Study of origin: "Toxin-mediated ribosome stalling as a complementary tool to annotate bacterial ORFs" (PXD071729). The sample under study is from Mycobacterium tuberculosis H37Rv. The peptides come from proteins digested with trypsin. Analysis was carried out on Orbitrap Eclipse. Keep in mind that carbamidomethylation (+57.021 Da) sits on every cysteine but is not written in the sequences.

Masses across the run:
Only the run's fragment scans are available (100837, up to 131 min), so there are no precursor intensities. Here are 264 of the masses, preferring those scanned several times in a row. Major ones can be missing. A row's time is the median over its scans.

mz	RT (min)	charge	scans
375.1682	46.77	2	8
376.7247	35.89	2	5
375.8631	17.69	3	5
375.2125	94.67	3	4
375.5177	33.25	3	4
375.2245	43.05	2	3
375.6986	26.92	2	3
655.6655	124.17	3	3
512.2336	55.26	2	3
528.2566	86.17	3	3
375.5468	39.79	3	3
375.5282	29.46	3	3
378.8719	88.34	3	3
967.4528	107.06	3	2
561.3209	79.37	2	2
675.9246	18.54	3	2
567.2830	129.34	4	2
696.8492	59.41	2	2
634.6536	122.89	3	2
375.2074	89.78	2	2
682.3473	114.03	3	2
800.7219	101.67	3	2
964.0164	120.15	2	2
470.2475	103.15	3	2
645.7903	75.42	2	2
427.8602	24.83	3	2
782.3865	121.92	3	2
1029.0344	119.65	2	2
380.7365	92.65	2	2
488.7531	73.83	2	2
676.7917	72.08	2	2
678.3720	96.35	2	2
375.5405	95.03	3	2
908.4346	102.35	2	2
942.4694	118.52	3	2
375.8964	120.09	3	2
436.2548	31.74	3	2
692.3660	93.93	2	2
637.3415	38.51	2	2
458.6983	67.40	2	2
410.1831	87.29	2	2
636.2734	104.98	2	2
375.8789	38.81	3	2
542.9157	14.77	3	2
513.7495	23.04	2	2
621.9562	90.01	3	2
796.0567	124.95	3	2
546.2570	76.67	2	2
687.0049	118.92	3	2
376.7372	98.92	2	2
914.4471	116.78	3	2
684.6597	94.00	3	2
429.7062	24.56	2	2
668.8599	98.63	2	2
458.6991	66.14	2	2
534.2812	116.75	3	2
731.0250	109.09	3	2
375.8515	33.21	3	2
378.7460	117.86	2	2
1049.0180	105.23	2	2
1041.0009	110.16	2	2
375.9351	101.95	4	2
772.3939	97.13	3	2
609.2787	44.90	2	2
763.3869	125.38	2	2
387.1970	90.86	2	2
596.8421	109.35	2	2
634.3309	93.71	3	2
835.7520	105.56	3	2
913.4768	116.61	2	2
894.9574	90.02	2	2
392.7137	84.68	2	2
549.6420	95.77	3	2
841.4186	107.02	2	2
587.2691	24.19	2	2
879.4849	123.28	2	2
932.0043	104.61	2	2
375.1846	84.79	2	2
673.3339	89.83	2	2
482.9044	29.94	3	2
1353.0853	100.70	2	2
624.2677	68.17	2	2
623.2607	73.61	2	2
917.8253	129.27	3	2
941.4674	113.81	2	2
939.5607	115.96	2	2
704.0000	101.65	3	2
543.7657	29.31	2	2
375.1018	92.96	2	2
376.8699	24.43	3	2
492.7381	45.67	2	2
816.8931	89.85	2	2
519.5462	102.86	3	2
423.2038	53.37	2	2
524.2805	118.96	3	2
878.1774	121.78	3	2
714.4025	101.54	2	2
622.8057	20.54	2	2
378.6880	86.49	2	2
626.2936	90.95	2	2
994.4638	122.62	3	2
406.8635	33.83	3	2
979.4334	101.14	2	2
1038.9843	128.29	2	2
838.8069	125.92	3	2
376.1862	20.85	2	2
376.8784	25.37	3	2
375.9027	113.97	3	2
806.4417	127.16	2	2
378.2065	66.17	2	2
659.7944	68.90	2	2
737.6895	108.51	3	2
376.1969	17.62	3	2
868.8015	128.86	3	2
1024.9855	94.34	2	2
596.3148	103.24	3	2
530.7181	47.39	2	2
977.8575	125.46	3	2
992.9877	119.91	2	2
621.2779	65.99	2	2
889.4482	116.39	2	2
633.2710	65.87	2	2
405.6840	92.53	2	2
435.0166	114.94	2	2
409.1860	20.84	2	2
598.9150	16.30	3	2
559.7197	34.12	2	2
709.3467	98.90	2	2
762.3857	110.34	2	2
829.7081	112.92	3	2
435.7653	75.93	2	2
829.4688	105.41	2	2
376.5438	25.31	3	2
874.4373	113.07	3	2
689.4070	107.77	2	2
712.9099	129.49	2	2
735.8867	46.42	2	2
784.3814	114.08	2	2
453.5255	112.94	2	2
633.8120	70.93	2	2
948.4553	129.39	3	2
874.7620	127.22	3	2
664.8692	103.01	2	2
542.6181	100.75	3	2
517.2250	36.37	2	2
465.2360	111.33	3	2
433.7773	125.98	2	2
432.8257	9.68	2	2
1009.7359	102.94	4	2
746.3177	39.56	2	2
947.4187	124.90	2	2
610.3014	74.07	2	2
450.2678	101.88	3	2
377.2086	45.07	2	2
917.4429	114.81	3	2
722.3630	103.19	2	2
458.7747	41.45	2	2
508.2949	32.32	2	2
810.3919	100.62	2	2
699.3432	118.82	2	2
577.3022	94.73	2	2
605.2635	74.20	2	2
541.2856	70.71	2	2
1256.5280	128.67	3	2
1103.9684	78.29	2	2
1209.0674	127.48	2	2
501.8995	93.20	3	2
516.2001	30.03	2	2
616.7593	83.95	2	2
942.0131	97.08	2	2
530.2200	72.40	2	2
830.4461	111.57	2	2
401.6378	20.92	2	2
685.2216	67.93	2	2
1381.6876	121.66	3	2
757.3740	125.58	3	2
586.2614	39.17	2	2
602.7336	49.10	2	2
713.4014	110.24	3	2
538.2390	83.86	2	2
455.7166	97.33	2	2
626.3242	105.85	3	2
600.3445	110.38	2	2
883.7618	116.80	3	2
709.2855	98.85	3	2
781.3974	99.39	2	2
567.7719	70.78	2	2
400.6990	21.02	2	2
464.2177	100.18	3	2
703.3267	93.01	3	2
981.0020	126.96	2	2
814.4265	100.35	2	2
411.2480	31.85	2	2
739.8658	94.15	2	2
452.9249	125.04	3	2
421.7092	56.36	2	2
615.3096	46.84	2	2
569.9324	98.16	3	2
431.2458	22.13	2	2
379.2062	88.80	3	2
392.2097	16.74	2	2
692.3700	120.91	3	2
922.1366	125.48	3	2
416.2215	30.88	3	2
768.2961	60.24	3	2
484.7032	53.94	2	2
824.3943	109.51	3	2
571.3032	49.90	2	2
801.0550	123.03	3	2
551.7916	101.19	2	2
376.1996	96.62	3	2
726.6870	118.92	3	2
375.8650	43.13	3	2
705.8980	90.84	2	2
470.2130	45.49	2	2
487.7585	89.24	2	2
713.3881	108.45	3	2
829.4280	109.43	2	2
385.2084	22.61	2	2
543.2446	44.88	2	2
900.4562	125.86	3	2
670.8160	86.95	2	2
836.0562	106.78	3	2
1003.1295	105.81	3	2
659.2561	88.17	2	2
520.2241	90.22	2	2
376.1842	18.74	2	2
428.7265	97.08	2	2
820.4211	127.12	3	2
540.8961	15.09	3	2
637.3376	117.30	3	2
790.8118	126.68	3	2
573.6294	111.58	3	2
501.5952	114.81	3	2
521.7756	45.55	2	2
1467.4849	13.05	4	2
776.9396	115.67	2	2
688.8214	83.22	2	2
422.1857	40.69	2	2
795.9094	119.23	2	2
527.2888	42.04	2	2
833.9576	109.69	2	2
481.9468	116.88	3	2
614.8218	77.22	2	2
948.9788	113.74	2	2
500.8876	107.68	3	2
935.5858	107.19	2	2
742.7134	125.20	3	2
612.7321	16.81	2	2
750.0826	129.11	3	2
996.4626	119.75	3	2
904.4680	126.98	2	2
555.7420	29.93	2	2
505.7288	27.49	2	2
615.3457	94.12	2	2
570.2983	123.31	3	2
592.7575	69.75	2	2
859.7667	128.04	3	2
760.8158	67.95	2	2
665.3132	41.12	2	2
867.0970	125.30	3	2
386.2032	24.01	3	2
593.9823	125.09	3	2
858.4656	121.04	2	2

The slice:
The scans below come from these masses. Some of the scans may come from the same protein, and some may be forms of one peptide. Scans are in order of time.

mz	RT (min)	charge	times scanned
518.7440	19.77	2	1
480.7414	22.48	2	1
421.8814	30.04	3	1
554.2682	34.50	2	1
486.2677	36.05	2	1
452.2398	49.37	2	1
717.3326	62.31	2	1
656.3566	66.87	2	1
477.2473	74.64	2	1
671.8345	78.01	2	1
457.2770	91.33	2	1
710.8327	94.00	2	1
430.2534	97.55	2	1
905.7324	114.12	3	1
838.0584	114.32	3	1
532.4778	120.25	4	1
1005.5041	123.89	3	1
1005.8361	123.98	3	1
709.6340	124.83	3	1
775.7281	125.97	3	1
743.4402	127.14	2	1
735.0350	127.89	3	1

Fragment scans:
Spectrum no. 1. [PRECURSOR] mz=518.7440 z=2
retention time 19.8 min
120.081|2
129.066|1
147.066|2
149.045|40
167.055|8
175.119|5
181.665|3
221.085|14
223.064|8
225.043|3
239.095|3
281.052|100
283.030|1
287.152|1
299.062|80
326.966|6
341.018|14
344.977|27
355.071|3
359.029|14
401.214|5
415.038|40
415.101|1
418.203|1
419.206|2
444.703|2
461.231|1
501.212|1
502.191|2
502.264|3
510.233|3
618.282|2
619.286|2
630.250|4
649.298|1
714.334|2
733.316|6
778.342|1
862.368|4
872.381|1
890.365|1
Sequences that fit:
1) FRDAENER	probable, 90%
From: Transcription termination/antitermination protein NusA (nusA, P9WIV3)
Identified fragments: {"Imm-F": 120.081, "y1": 175.119, "b2-17": 287.152, "y3": 418.203, "b3": 419.206, "p-17^2+": 510.233, "y5": 618.282, "b5": 619.286, "b6": 733.316, "b7": 862.368, "y7-17": 872.381}
Another precursor seems to contribute: EQEM[+15.9949]TPER (2+), giving y3 401.214, y4 502.264, y5 649.298, y6 778.342

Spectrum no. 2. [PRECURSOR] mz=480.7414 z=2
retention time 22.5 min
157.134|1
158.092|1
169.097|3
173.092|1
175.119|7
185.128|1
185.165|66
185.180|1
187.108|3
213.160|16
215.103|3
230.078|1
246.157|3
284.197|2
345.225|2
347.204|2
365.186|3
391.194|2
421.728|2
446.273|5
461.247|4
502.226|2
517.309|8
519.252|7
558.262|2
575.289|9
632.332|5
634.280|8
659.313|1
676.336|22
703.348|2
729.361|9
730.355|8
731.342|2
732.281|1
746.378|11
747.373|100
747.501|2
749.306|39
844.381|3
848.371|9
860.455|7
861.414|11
Sequences that fit:
1) VDNDATVAR	confident, 99%
From: Delta-aminolevulinic acid dehydratase (hemB, P9WMP5)
Identified fragments: {"y1-17": 158.092, "y1": 175.119, "a2": 187.108, "b2": 215.103, "y2": 246.157, "y3": 345.225, "y4": 446.273, "y5": 517.309, "y6": 632.332, "y7": 746.378, "y8-17": 844.381, "y8": 861.414}
Another precursor seems to contribute: VIATNNTAR (2+), giving b2 213.160, b3 284.197, y3 347.204, y4 461.247, y5 575.289, y6 676.336, y7 747.373, y8 860.455

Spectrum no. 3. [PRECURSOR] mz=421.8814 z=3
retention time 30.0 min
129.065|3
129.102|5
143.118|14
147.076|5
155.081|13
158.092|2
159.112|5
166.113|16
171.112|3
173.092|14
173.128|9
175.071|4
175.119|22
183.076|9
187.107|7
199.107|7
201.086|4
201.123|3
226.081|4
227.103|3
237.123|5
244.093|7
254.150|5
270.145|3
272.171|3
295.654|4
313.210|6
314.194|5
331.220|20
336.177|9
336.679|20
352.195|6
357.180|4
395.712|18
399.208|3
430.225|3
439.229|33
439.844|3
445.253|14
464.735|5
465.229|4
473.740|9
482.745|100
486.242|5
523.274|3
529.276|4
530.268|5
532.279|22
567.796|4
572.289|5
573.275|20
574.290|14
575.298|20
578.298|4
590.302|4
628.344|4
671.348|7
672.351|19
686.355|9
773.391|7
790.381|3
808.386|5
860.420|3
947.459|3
Sequences that fit:
1) EAVSSSLSGDRR	confident, 99%
From: Delta-aminolevulinic acid dehydratase (hemB, P9WMP5)
Identified fragments: {"internal-AV-28": 143.118, "internal-SS-28": 147.076, "y1-17": 158.092, "internal-VS-28": 159.112, "y2^2+": 166.113, "internal-AV": 171.112, "a2": 173.092, "internal-SL-28": 173.128, "internal-SS": 175.071, "y1": 175.119, "b2-18": 183.076, "internal-VS": 187.107, "b2": 201.086, "internal-SL": 201.123, "y5^2+": 295.654, "y2-18": 313.210, "y2-17": 314.194, "y2": 331.220, "y6^2+": 352.195, "y7^2+": 395.712, "y8-18^2+": 430.225, "y8^2+": 439.229, "y9-18^2+": 473.740, "y9^2+": 482.745, "y4-17": 486.242, "y10-18^2+": 523.274, "y10^2+": 532.279, "y11^2+": 567.796, "y5-18": 572.289, "y5-17": 573.275, "y5": 590.302, "y6-17": 686.355, "y7-17": 773.391, "y8-17": 860.420, "y9-17": 947.459}

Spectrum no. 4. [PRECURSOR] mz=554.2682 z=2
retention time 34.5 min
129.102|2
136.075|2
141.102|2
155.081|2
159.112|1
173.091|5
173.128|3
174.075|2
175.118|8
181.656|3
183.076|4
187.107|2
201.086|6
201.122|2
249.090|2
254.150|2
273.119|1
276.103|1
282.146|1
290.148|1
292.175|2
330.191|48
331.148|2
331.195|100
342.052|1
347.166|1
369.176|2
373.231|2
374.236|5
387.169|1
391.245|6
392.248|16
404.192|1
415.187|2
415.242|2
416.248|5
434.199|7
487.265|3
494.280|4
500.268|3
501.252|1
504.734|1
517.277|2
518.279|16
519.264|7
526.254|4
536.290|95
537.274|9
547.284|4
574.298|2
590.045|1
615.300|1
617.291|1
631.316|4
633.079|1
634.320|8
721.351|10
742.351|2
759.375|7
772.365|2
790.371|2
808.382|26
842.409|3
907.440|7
Relative to scan 3, this peptide measures about 156.10 Da lighter. The peaks in common include scan 3's b2 and y1. Shifted by that mass: that scan's y5 to 434.199 (y4 here).
Sequences that fit:
1) EAVSSSLSGDR	confident, 99%
From: Delta-aminolevulinic acid dehydratase (hemB, P9WMP5)
Identified fragments: {"a2": 173.091, "y1": 175.118, "b2-18": 183.076, "b2": 201.086, "y2-17": 273.119, "b3-18": 282.146, "y2": 290.148, "y3": 347.166, "b4-18": 369.176, "y4": 434.199, "y5": 547.284, "y6-17": 617.291, "y6": 634.320, "y7": 721.351, "y8-18": 790.371, "y8": 808.382, "y9": 907.440}

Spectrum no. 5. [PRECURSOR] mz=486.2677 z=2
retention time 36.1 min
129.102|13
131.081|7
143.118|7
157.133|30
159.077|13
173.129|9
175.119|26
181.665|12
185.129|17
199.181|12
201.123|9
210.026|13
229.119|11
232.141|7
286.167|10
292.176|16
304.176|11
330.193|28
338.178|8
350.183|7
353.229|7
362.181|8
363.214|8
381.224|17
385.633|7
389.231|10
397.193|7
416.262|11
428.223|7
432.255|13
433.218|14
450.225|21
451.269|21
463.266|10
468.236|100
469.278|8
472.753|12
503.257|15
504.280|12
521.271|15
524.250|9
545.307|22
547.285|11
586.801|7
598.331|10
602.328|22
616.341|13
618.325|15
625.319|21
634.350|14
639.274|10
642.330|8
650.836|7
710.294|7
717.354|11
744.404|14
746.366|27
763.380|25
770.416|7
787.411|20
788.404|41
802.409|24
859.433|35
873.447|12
Sequences that fit:
1) LAGQGEAGLR	confident, 99%
From: Chaperone protein DnaJ 1 (dnaJ1, P9WNV9)
Identified fragments: {"a2": 157.133, "y1": 175.119, "b2": 185.129, "y4": 416.262, "y5": 545.307, "y6": 602.328, "y8": 787.411}

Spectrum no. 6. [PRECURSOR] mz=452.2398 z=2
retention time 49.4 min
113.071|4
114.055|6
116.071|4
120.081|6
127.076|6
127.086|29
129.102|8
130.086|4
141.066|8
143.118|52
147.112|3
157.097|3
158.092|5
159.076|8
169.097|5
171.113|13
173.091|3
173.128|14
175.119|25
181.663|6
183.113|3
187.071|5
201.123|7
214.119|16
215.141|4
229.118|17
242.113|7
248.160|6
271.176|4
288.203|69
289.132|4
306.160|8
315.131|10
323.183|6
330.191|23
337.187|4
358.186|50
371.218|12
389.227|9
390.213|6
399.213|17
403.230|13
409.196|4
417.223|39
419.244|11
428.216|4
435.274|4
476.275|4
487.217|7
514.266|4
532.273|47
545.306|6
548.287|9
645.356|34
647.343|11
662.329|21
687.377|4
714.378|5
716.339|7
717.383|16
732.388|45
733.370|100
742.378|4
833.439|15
Sequences that fit:
1) AVANELMR	confident, 99%
From: Conserved protein (Rv0543c, O06409)
Identified fragments: {"a2": 143.118, "y1-17": 158.092, "b2": 171.113, "y1": 175.119, "y2-17": 289.132, "y2": 306.160, "internal-ANE": 315.131, "y6-18^2+": 358.186, "y3": 419.244, "internal-ANEL": 428.216, "y4": 548.287, "y5": 662.329, "y6-17": 716.339, "y6": 733.370}

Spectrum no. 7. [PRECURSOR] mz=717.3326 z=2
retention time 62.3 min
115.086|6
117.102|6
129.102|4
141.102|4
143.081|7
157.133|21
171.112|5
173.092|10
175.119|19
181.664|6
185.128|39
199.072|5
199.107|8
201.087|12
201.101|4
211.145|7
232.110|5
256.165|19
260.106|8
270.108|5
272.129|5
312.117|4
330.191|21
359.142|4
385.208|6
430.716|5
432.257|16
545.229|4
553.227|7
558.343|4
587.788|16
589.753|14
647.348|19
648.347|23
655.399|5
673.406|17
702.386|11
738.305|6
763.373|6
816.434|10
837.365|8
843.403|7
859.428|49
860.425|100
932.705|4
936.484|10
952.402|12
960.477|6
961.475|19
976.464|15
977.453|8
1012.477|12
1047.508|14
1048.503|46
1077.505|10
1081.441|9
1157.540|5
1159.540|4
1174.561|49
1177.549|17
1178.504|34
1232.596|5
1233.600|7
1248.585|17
Sequences that fit:
1) VCPTCNGSGVINR	confident, 99%
From: Chaperone protein DnaJ 1 (dnaJ1, P9WNV9)
Identified fragments: {"y1": 175.119, "a2": 232.110, "b2": 260.106, "y5": 558.343, "y11^2+": 587.788, "y7": 702.386, "y8": 816.434, "y9": 976.464, "y10": 1077.505, "y11-17": 1157.540, "y11": 1174.561}
Another precursor seems to contribute: LAAESTPDTNGISR (2+), giving b2 185.128, b3 256.165, b4 385.208, y4 432.257, y6 647.348, y8 859.428, y9 960.477, y10 1047.508

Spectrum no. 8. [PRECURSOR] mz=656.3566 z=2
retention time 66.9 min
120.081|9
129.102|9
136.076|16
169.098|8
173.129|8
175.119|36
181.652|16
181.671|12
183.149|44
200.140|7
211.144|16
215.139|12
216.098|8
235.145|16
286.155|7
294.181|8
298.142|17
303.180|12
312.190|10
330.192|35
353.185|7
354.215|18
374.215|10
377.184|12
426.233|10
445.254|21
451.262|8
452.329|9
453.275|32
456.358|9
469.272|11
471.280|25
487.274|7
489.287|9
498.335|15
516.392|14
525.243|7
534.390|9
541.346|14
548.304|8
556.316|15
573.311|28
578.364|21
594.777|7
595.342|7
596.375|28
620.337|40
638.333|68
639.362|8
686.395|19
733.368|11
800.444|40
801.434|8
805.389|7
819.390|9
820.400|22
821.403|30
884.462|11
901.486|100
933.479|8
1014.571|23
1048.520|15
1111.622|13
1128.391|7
Sequences that fit:
1) [+42.0106]-SAPITNLQAAQR	confident, 99%
From: Uncharacterized protein Rv2012 (Rv2012, P9WLM3)
Identified fragments: {"y1": 175.119, "y2-17": 286.155, "internal-PIT-18": 294.181, "b3": 298.142, "y2": 303.180, "internal-PIT": 312.190, "y3": 374.215, "internal-PITN": 426.233, "y4": 445.254, "y10^2+": 556.316, "y5": 573.311, "y6": 686.395, "y7": 800.444, "y8-17": 884.462, "y8": 901.486, "y9": 1014.571, "y10": 1111.622}

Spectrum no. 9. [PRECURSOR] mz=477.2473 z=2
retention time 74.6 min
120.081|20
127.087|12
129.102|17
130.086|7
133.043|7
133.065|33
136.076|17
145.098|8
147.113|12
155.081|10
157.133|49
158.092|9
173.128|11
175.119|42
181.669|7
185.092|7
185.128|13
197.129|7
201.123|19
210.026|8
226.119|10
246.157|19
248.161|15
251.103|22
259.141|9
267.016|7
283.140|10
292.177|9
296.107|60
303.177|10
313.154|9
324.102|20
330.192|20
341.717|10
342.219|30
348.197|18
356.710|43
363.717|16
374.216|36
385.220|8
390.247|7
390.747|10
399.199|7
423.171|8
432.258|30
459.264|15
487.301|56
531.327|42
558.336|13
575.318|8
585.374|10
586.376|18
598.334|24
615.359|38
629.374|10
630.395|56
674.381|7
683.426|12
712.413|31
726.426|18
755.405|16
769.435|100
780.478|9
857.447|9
Sequences that fit:
1) CYVVGVTR	confident, 99%
From: Transcription termination/antitermination protein NusA (nusA, P9WIV3)
Identified fragments: {"a1": 133.043, "Imm-Y": 136.076, "y1-17": 158.092, "y1": 175.119, "y2-17": 259.141, "a2": 296.107, "b2": 324.102, "b3": 423.171, "y4": 432.258, "y5": 531.327, "y6": 630.395}
Another precursor seems to contribute: ALGPQLAQR (2+), giving b2 185.128, y2 303.177, y3 374.216, y4 487.301, y5 615.359, y6 712.413, y7 769.435

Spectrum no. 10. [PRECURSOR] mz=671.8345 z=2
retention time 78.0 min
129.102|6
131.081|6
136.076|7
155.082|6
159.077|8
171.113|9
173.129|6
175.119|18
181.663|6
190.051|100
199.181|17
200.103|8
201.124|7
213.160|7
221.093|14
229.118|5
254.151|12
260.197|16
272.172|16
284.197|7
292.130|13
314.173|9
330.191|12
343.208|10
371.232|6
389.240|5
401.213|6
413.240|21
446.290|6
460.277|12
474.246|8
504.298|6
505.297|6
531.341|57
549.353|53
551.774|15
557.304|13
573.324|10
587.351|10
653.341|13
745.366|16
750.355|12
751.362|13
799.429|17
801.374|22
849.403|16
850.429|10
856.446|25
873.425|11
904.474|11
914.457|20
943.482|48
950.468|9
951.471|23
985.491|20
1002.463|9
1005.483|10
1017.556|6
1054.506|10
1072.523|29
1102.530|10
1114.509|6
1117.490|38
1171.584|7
Sequences that fit:
1) SAAQAIEDGVEPR	probable, 90%
From: DUF3046 domain-containing protein (Rv2738c, I6YA47)
Identified fragments: {"a2": 131.081, "b2": 159.077, "y1": 175.119, "y2": 272.172, "y3": 401.213, "y5": 557.304, "y7": 801.374, "y8": 914.457, "y9": 985.491}

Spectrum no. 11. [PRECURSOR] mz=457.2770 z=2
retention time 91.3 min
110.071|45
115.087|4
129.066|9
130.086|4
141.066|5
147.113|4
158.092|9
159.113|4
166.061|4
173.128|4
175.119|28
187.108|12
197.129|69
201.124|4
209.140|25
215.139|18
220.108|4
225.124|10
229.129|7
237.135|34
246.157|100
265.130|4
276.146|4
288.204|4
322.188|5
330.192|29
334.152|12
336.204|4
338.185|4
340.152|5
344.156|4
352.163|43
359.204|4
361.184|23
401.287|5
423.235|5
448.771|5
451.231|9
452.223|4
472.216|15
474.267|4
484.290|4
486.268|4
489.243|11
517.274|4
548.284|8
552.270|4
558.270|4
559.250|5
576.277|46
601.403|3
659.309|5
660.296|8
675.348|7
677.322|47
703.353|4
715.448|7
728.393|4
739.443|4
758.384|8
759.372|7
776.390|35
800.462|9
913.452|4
Sequences that fit:
1) ITDRLPAK	likely, 65%
From: Enoyl-[acyl-carrier-protein] reductase [NADH] (inhA, P9WGR1), if the peptide is right
Identified fragments: {"y1-17": 130.086, "y1": 147.113, "b2-18": 197.129, "y2-17": 201.124, "b2": 215.139, "p-17^2+": 448.771, "b4": 486.268, "y7": 800.462}
Another precursor seems to contribute: ELDVHVTSQDAR (3+), giving y1 175.119, y2 246.157, y3 361.184, y4 489.243, y5 576.277, y6 677.322, y7 776.390, y8 913.452

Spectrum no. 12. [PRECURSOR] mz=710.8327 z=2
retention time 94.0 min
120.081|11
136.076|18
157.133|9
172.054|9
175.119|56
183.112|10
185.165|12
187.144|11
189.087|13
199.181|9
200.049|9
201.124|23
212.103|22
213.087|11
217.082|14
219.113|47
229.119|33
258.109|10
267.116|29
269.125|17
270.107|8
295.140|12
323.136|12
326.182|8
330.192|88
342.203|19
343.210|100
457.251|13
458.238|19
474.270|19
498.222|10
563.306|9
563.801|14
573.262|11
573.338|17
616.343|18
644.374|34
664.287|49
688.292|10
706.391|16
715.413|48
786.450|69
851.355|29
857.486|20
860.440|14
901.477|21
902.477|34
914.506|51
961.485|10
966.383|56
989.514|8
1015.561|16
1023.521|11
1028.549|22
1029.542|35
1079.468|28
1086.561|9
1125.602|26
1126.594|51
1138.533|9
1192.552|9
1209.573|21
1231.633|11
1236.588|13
Sequences that fit:
1) IDIIDYDDDPAR	confident, 99%
From: Transcription termination/antitermination protein NusA (nusA, P9WIV3)
Identified fragments: {"Imm-Y": 136.076, "y1": 175.119, "a2": 201.124, "b2": 229.119, "y3-17": 326.182, "b3": 342.203, "y3": 343.210, "y4": 458.238, "y5": 573.262, "y6": 688.292, "y7": 851.355, "y8": 966.383, "y9": 1079.468, "y10": 1192.552}
Another precursor seems to contribute: YMPNGAAAAVGLER (2+), giving y4 474.270, y5 573.338, y6 644.374, y7 715.413, y8 786.450, y9 857.486, y10 914.506, y11 1028.549, y12 1125.602

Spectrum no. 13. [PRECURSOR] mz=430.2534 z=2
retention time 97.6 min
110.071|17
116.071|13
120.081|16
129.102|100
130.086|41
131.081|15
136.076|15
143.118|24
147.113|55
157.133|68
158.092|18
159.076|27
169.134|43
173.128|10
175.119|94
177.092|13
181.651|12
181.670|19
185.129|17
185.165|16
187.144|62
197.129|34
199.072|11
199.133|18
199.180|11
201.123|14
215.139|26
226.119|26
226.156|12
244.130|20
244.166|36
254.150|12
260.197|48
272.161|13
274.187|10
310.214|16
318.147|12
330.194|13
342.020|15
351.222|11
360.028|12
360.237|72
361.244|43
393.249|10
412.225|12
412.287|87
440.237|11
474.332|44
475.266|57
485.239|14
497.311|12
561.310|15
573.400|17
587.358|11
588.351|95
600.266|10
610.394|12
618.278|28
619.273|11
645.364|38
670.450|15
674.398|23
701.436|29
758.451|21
Sequences that fit:
1) TGLLDGKR	confident, 99%
From: Enoyl-[acyl-carrier-protein] reductase [NADH] (inhA, P9WGR1)
Identified fragments: {"a2": 131.081, "y1-17": 158.092, "b2": 159.076, "y1": 175.119, "a3": 244.166, "b3-18": 254.150, "b3": 272.161, "y6^2+": 351.222, "y3": 360.237, "y4": 475.266, "y5": 588.351, "y6": 701.436, "y7": 758.451}

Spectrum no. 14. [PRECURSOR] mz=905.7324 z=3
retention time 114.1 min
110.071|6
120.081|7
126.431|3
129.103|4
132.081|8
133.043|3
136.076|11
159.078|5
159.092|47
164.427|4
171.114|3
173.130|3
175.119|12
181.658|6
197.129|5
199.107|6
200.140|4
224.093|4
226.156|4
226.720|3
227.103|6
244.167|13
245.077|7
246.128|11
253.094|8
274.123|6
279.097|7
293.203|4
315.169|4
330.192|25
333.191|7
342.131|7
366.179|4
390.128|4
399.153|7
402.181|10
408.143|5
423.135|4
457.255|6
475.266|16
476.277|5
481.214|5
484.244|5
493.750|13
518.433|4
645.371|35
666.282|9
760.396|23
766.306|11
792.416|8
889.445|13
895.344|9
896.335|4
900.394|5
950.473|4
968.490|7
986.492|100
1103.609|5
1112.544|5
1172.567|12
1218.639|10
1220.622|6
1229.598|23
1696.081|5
Sequences that fit:
1) CIQCGFEYDEALGWPEDGIAAGTR	confident, 99%
From: Rubredoxin (rubB, I6YFL7)
Identified fragments: {"Imm-F": 120.081, "a1": 133.043, "Imm-Y": 136.076, "internal-GT": 159.078, "Imm-W": 159.092, "internal-LG": 171.114, "y1": 175.119, "internal-PE-28": 199.107, "internal-PE": 227.103, "internal-DE": 245.077, "a2": 246.128, "b2": 274.123, "internal-YD": 279.097, "y3": 333.191, "internal-PED": 342.131, "internal-EYD-18": 390.128, "internal-PEDG": 399.153, "b3": 402.181, "internal-EYD": 408.143, "y5-18": 457.255, "y5": 475.266, "y10^2+": 493.750, "y7": 645.371, "y8": 760.396, "b6": 766.306, "y9": 889.445, "b7": 895.344, "y10-18": 968.490, "y10": 986.492, "y11": 1172.567, "y12": 1229.598}

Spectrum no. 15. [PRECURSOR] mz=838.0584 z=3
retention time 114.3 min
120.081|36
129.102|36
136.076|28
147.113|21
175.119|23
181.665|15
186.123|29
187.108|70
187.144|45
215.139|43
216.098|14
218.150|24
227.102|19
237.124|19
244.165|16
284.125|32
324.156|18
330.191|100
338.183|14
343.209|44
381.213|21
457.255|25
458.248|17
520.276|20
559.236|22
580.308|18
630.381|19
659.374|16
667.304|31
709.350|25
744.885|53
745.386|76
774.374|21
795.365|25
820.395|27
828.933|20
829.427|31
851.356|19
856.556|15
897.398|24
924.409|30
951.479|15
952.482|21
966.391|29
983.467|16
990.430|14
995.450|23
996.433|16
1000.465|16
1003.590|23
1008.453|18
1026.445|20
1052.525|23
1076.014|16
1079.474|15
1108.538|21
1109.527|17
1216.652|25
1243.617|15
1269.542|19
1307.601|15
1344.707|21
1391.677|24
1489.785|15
Sequences that fit:
1) NVM[+15.9949]SELSGEKIDIIDYDDDPAR as its M+1 isotope	probable, 90%
2) LGETYDTVEIPADLAEQAEEYR	unlikely, 5%
From: Transcription termination/antitermination protein NusA (nusA, P9WIV3)
Identified fragments (top candidate): {"Imm-Y": 136.076, "y1": 175.119, "a2": 186.123, "y3": 343.209, "y7": 851.356, "y8": 966.391, "y19^2+": 1076.014, "y9": 1079.474, "y11": 1307.601}

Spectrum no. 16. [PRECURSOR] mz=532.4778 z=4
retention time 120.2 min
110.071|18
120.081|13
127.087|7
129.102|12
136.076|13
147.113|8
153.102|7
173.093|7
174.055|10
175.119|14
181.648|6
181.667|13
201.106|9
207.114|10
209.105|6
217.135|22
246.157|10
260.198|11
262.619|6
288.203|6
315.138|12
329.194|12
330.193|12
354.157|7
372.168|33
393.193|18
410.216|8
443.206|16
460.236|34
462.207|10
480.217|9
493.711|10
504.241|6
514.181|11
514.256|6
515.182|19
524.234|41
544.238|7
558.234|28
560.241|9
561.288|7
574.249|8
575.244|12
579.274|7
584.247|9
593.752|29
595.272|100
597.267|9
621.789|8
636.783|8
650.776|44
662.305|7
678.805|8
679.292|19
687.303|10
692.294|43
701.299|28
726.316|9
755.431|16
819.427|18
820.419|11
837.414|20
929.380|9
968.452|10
Sequences that fit:
1) AYHAMSSTHEANTMAMM[+15.9949]AR	probable, 95%
From: ESAT-6-like protein EsxH (esxH, P9WNK3)
Identified fragments: {"Imm-H": 110.071, "Imm-Y": 136.076, "y1": 175.119, "a2": 207.114, "internal-HA": 209.105, "y2": 246.157, "y4^2+": 262.619, "y3-64": 329.194, "b3-18": 354.157, "b3": 372.168, "y3": 393.193, "b4": 443.206, "y4-64": 460.236, "b9^2+": 493.711, "y4": 524.234, "b10^2+": 558.234, "b5": 574.249, "b11^2+": 593.752, "y5": 595.272, "b12^2+": 650.776, "b13-18^2+": 692.294, "b13^2+": 701.299, "y6": 726.316}

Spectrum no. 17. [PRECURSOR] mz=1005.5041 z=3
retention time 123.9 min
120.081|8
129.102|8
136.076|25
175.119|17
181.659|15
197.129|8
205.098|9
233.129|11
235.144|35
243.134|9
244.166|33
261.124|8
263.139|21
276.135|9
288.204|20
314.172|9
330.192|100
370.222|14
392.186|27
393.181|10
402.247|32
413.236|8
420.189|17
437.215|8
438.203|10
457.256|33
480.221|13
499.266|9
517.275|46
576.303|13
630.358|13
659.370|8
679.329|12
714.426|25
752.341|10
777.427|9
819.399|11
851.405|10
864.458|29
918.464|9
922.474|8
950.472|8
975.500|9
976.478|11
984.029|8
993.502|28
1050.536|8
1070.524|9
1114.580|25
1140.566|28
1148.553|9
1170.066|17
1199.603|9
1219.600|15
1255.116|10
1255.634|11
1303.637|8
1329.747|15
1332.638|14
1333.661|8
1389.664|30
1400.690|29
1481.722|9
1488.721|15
Sequences that fit:
1) YVELAVAQAESGAHVVGPSGMMDGQVAAIR as its M+1 isotope	probable, 90%
From: Delta-aminolevulinic acid dehydratase (hemB, P9WMP5)
Identified fragments: {"Imm-Y": 136.076, "y1": 175.119, "a2": 235.144, "b2": 263.139, "y2": 288.204, "internal-ELA": 314.172, "b3": 392.186, "internal-VELA": 413.236, "b5": 576.303, "y7": 714.426, "y22^2+": 1070.524, "y11": 1148.553, "y24^2+": 1170.066, "y25^2+": 1219.600, "y26^2+": 1255.116, "y13": 1332.638, "y14": 1389.664, "y15": 1488.721}

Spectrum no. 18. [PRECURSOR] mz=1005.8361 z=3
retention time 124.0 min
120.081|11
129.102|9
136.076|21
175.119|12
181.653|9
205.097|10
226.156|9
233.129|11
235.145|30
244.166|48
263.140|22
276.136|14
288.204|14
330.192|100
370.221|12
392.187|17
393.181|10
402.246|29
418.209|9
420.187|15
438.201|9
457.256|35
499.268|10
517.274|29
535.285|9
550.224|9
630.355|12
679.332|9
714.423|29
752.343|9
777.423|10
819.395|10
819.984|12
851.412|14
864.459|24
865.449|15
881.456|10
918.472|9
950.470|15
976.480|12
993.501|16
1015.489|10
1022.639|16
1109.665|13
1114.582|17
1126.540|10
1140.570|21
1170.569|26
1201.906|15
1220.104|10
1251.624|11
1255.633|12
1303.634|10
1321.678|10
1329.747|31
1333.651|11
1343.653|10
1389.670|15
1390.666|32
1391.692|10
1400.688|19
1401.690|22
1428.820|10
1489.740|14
Sequences that fit:
1) YVELAVAQAESGAHVVGPSGMMDGQVAAIR as its M+2 isotope	possible, 50%
2) YVELAVAQ[+0.9840]AESGAHVVGPSGMMDGQVAAIR as its M+1 isotope	unlikely, 10%
From: Delta-aminolevulinic acid dehydratase (hemB, P9WMP5), if the peptide is right
Identified fragments (top candidate): {"Imm-Y": 136.076, "y1": 175.119, "a2": 235.145, "b2": 263.140, "y2": 288.204, "b3": 392.187, "y7": 714.423, "b18-17^2+": 881.456, "y14": 1389.670, "y14 isotope": 1390.666}

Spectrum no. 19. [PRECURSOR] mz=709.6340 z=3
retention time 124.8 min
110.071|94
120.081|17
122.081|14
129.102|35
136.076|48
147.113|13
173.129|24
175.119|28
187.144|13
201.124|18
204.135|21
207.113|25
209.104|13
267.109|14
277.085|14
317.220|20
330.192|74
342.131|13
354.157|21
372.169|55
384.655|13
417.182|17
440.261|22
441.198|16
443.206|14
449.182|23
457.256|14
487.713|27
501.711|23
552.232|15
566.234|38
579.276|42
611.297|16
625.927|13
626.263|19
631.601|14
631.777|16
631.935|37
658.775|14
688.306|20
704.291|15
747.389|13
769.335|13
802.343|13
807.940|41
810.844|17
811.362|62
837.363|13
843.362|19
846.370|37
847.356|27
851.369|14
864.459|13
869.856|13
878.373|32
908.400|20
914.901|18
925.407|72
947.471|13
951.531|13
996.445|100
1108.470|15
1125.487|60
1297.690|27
The same neutral mass as scan 16, in a different charge state, but 5 min later. A modification may sit on another residue here, which would move the fragments between the two sites. Shared peaks include scan 16's b3, b4 and y1.
Sequences that fit:
1) AYHAM[+15.9949]SSTHEANTMAMMAR	confident, 99%
From: ESAT-6-like protein EsxH (esxH, P9WNK3)
Identified fragments: {"Imm-H": 110.071, "Imm-Y": 136.076, "y1": 175.119, "a2": 207.113, "internal-HA": 209.104, "internal-HE": 267.109, "b3-18": 354.157, "b3": 372.169, "b4": 443.206, "b9^2+": 501.711, "b10^2+": 566.234, "y5": 579.276, "y17^3+": 631.601, "y11^2+": 631.777, "b12^2+": 658.775, "p-64^3+": 688.306, "y14^2+": 769.335, "y7": 811.362, "y16-64^2+": 846.370, "y16-17^2+": 869.856, "y16^2+": 878.373, "y8": 925.407, "y9": 996.445, "y10-17": 1108.470, "y10": 1125.487}

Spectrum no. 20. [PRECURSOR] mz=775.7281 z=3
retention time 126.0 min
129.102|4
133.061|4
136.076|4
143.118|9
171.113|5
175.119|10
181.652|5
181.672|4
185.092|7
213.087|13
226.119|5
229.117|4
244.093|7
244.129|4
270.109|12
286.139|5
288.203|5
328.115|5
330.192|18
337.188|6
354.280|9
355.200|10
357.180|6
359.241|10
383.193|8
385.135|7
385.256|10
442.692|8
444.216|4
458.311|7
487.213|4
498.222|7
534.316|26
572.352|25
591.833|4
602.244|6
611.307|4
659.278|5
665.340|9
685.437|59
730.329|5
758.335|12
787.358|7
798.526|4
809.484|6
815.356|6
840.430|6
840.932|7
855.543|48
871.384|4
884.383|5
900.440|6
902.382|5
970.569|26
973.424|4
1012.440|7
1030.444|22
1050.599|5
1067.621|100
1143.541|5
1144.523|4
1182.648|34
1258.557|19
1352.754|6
Sequences that fit:
1) DQDKDGVGSAGIDPDGILNVALR	confident, 99%
From: Delta-aminolevulinic acid dehydratase (hemB, P9WMP5)
Identified fragments: {"internal-GI-28": 143.118, "internal-GI": 171.113, "y1": 175.119, "internal-DP-28": 185.092, "internal-DP": 213.087, "internal-ID": 229.117, "b2": 244.093, "internal-DK": 244.129, "internal-PDG": 270.109, "internal-GID": 286.139, "y2": 288.203, "internal-DPD": 328.115, "internal-AGID": 357.180, "y3": 359.241, "internal-GIDP": 383.193, "internal-DPDG": 385.135, "b9-18^2+": 442.692, "y4": 458.311, "b4": 487.213, "y10^2+": 534.316, "y5": 572.352, "y11^2+": 591.833, "b5": 602.244, "y6": 685.437, "b7": 758.335, "a8": 787.358, "y7": 798.526, "b8": 815.356, "y8": 855.543, "b9-18": 884.383, "b9": 902.382, "y9": 970.569, "b10": 973.424, "b11-18": 1012.440, "b11": 1030.444, "y10-17": 1050.599, "y10": 1067.621, "b12": 1143.541, "y11": 1182.648, "b13": 1258.557, "y13": 1352.754}

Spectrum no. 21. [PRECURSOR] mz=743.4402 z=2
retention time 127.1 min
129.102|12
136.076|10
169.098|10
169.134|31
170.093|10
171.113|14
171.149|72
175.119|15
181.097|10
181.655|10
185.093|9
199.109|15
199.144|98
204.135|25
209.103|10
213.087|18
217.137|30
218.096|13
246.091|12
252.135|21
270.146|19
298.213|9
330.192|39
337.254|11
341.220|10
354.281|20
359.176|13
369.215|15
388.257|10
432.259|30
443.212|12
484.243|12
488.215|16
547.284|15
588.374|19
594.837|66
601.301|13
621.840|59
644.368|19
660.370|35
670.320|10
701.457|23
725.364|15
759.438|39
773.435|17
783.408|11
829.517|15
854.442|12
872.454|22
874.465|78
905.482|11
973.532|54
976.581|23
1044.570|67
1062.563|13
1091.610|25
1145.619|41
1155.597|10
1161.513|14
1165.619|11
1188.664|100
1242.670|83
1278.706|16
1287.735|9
Sequences that fit:
1) VVVPDFQLSLAIGK	confident, 99%
From: Transcription termination/antitermination protein NusA (nusA, P9WIV3)
Identified fragments: {"y1-18": 129.102, "a2": 171.149, "b2": 199.144, "y2": 204.135, "b3": 298.213, "y4": 388.257, "internal-PDFQ": 488.215, "y6": 588.374, "y11^2+": 594.837, "internal-PDFQL": 601.301, "y12^2+": 644.368, "y7": 701.457, "y8": 829.517, "y9": 976.581, "y10": 1091.610, "y11": 1188.664, "y12": 1287.735}

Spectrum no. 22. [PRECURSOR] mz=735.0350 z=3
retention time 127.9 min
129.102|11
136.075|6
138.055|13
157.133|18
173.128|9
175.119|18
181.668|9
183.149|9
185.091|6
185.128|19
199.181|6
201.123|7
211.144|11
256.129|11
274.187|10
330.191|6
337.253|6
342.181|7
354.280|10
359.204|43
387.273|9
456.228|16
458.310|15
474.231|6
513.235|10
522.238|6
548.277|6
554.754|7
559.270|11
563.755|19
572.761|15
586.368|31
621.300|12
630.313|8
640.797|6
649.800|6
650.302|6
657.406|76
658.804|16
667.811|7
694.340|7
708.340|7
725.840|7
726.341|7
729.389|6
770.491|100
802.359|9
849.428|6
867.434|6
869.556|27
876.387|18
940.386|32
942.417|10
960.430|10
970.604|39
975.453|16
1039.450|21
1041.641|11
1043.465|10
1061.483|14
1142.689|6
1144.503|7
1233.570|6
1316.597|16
Sequences that fit:
1) ALLPIMNPGGSIVGM[+15.9949]DFDPSR	probable, 90%
From: Enoyl-[acyl-carrier-protein] reductase [NADH] (inhA, P9WGR1)
Identified fragments: {"a2": 157.133, "y1": 175.119, "b2": 185.128, "y3-17": 342.181, "y3": 359.204, "internal-PIMN": 456.228, "y4": 474.231, "y5": 621.300, "y14^2+": 725.840, "y14^2+ isotope": 726.341, "y8-64": 876.387, "y8": 940.386, "y9-64": 975.453, "y9": 1039.450}
Another precursor seems to contribute: KTDDVAGDGTTTATVLAQALVR (3+), giving y2 274.187, y3 387.273, y4 458.310, b5 559.270, y5 586.368, b6 630.313, y6 657.406, y7 770.491, b8 802.359, y8 869.556, b10 960.430, y9 970.604, y10 1041.641, b11 1061.483, y11 1142.689

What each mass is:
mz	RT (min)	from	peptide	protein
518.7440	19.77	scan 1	FRDAENER	nusA
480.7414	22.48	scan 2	VDNDATVAR	hemB
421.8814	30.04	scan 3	EAVSSSLSGDRR	hemB
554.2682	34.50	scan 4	EAVSSSLSGDR	hemB
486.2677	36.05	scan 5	LAGQGEAGLR	dnaJ1
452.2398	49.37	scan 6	AVANELMR	Conserved protein (O06409)
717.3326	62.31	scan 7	VCPTCNGSGVINR	dnaJ1
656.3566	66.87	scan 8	[+42.0106]-SAPITNLQAAQR	Rv2012
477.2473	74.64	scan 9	CYVVGVTR	nusA
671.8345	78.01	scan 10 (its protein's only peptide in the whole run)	SAAQAIEDGVEPR	DUF3046 domain-containing protein (I6YA47) (rests on one peptide)
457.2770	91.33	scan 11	ITDRLPAK (uncertain)	inhA, if the peptide is right
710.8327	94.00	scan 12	IDIIDYDDDPAR	nusA
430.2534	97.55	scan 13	TGLLDGKR	inhA
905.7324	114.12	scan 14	CIQCGFEYDEALGWPEDGIAAGTR	rubB
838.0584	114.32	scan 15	NVM[+15.9949]SELSGEKIDIIDYDDDPAR as its M+1 isotope	nusA
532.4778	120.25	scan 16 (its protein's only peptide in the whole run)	AYHAMSSTHEANTMAMM[+15.9949]AR	esxH (rests on one peptide)
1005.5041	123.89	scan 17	YVELAVAQAESGAHVVGPSGMMDGQVAAIR as its M+1 isotope	hemB
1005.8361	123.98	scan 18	YVELAVAQAESGAHVVGPSGMMDGQVAAIR as its M+2 isotope (only a guess)	hemB, if the peptide is right
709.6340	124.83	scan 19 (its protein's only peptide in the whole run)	AYHAM[+15.9949]SSTHEANTMAMMAR	esxH (rests on one peptide)
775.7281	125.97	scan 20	DQDKDGVGSAGIDPDGILNVALR	hemB
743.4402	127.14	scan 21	VVVPDFQLSLAIGK	nusA
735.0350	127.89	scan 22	ALLPIMNPGGSIVGM[+15.9949]DFDPSR	inhA

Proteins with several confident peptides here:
- Scans 1, 9, 12, 15 and 21: 5 peptides of Transcription termination/antitermination protein NusA (nusA, P9WIV3). These scans cover residues 95-102, 165-172, 245-266 and 292-305 of its 347 residues.
- Scans 2, 3, 4, 17 and 20: 5 peptides of Delta-aminolevulinic acid dehydratase (hemB, P9WMP5). These scans cover residues 87-109, 145-183 and 213-224 of its 329 residues. Scan 18 may belong here too.
- Scans 5 and 7: 2 peptides of Chaperone protein DnaJ 1 (dnaJ1, P9WNV9). These scans cover residues 193-205 and 261-270 of its 395 residues.
- Scans 13 and 22: 2 peptides of Enoyl-[acyl-carrier-protein] reductase [NADH] (inhA, P9WGR1). These scans cover residues 2-9 and 133-153 of its 269 residues. Scan 11 may belong here too.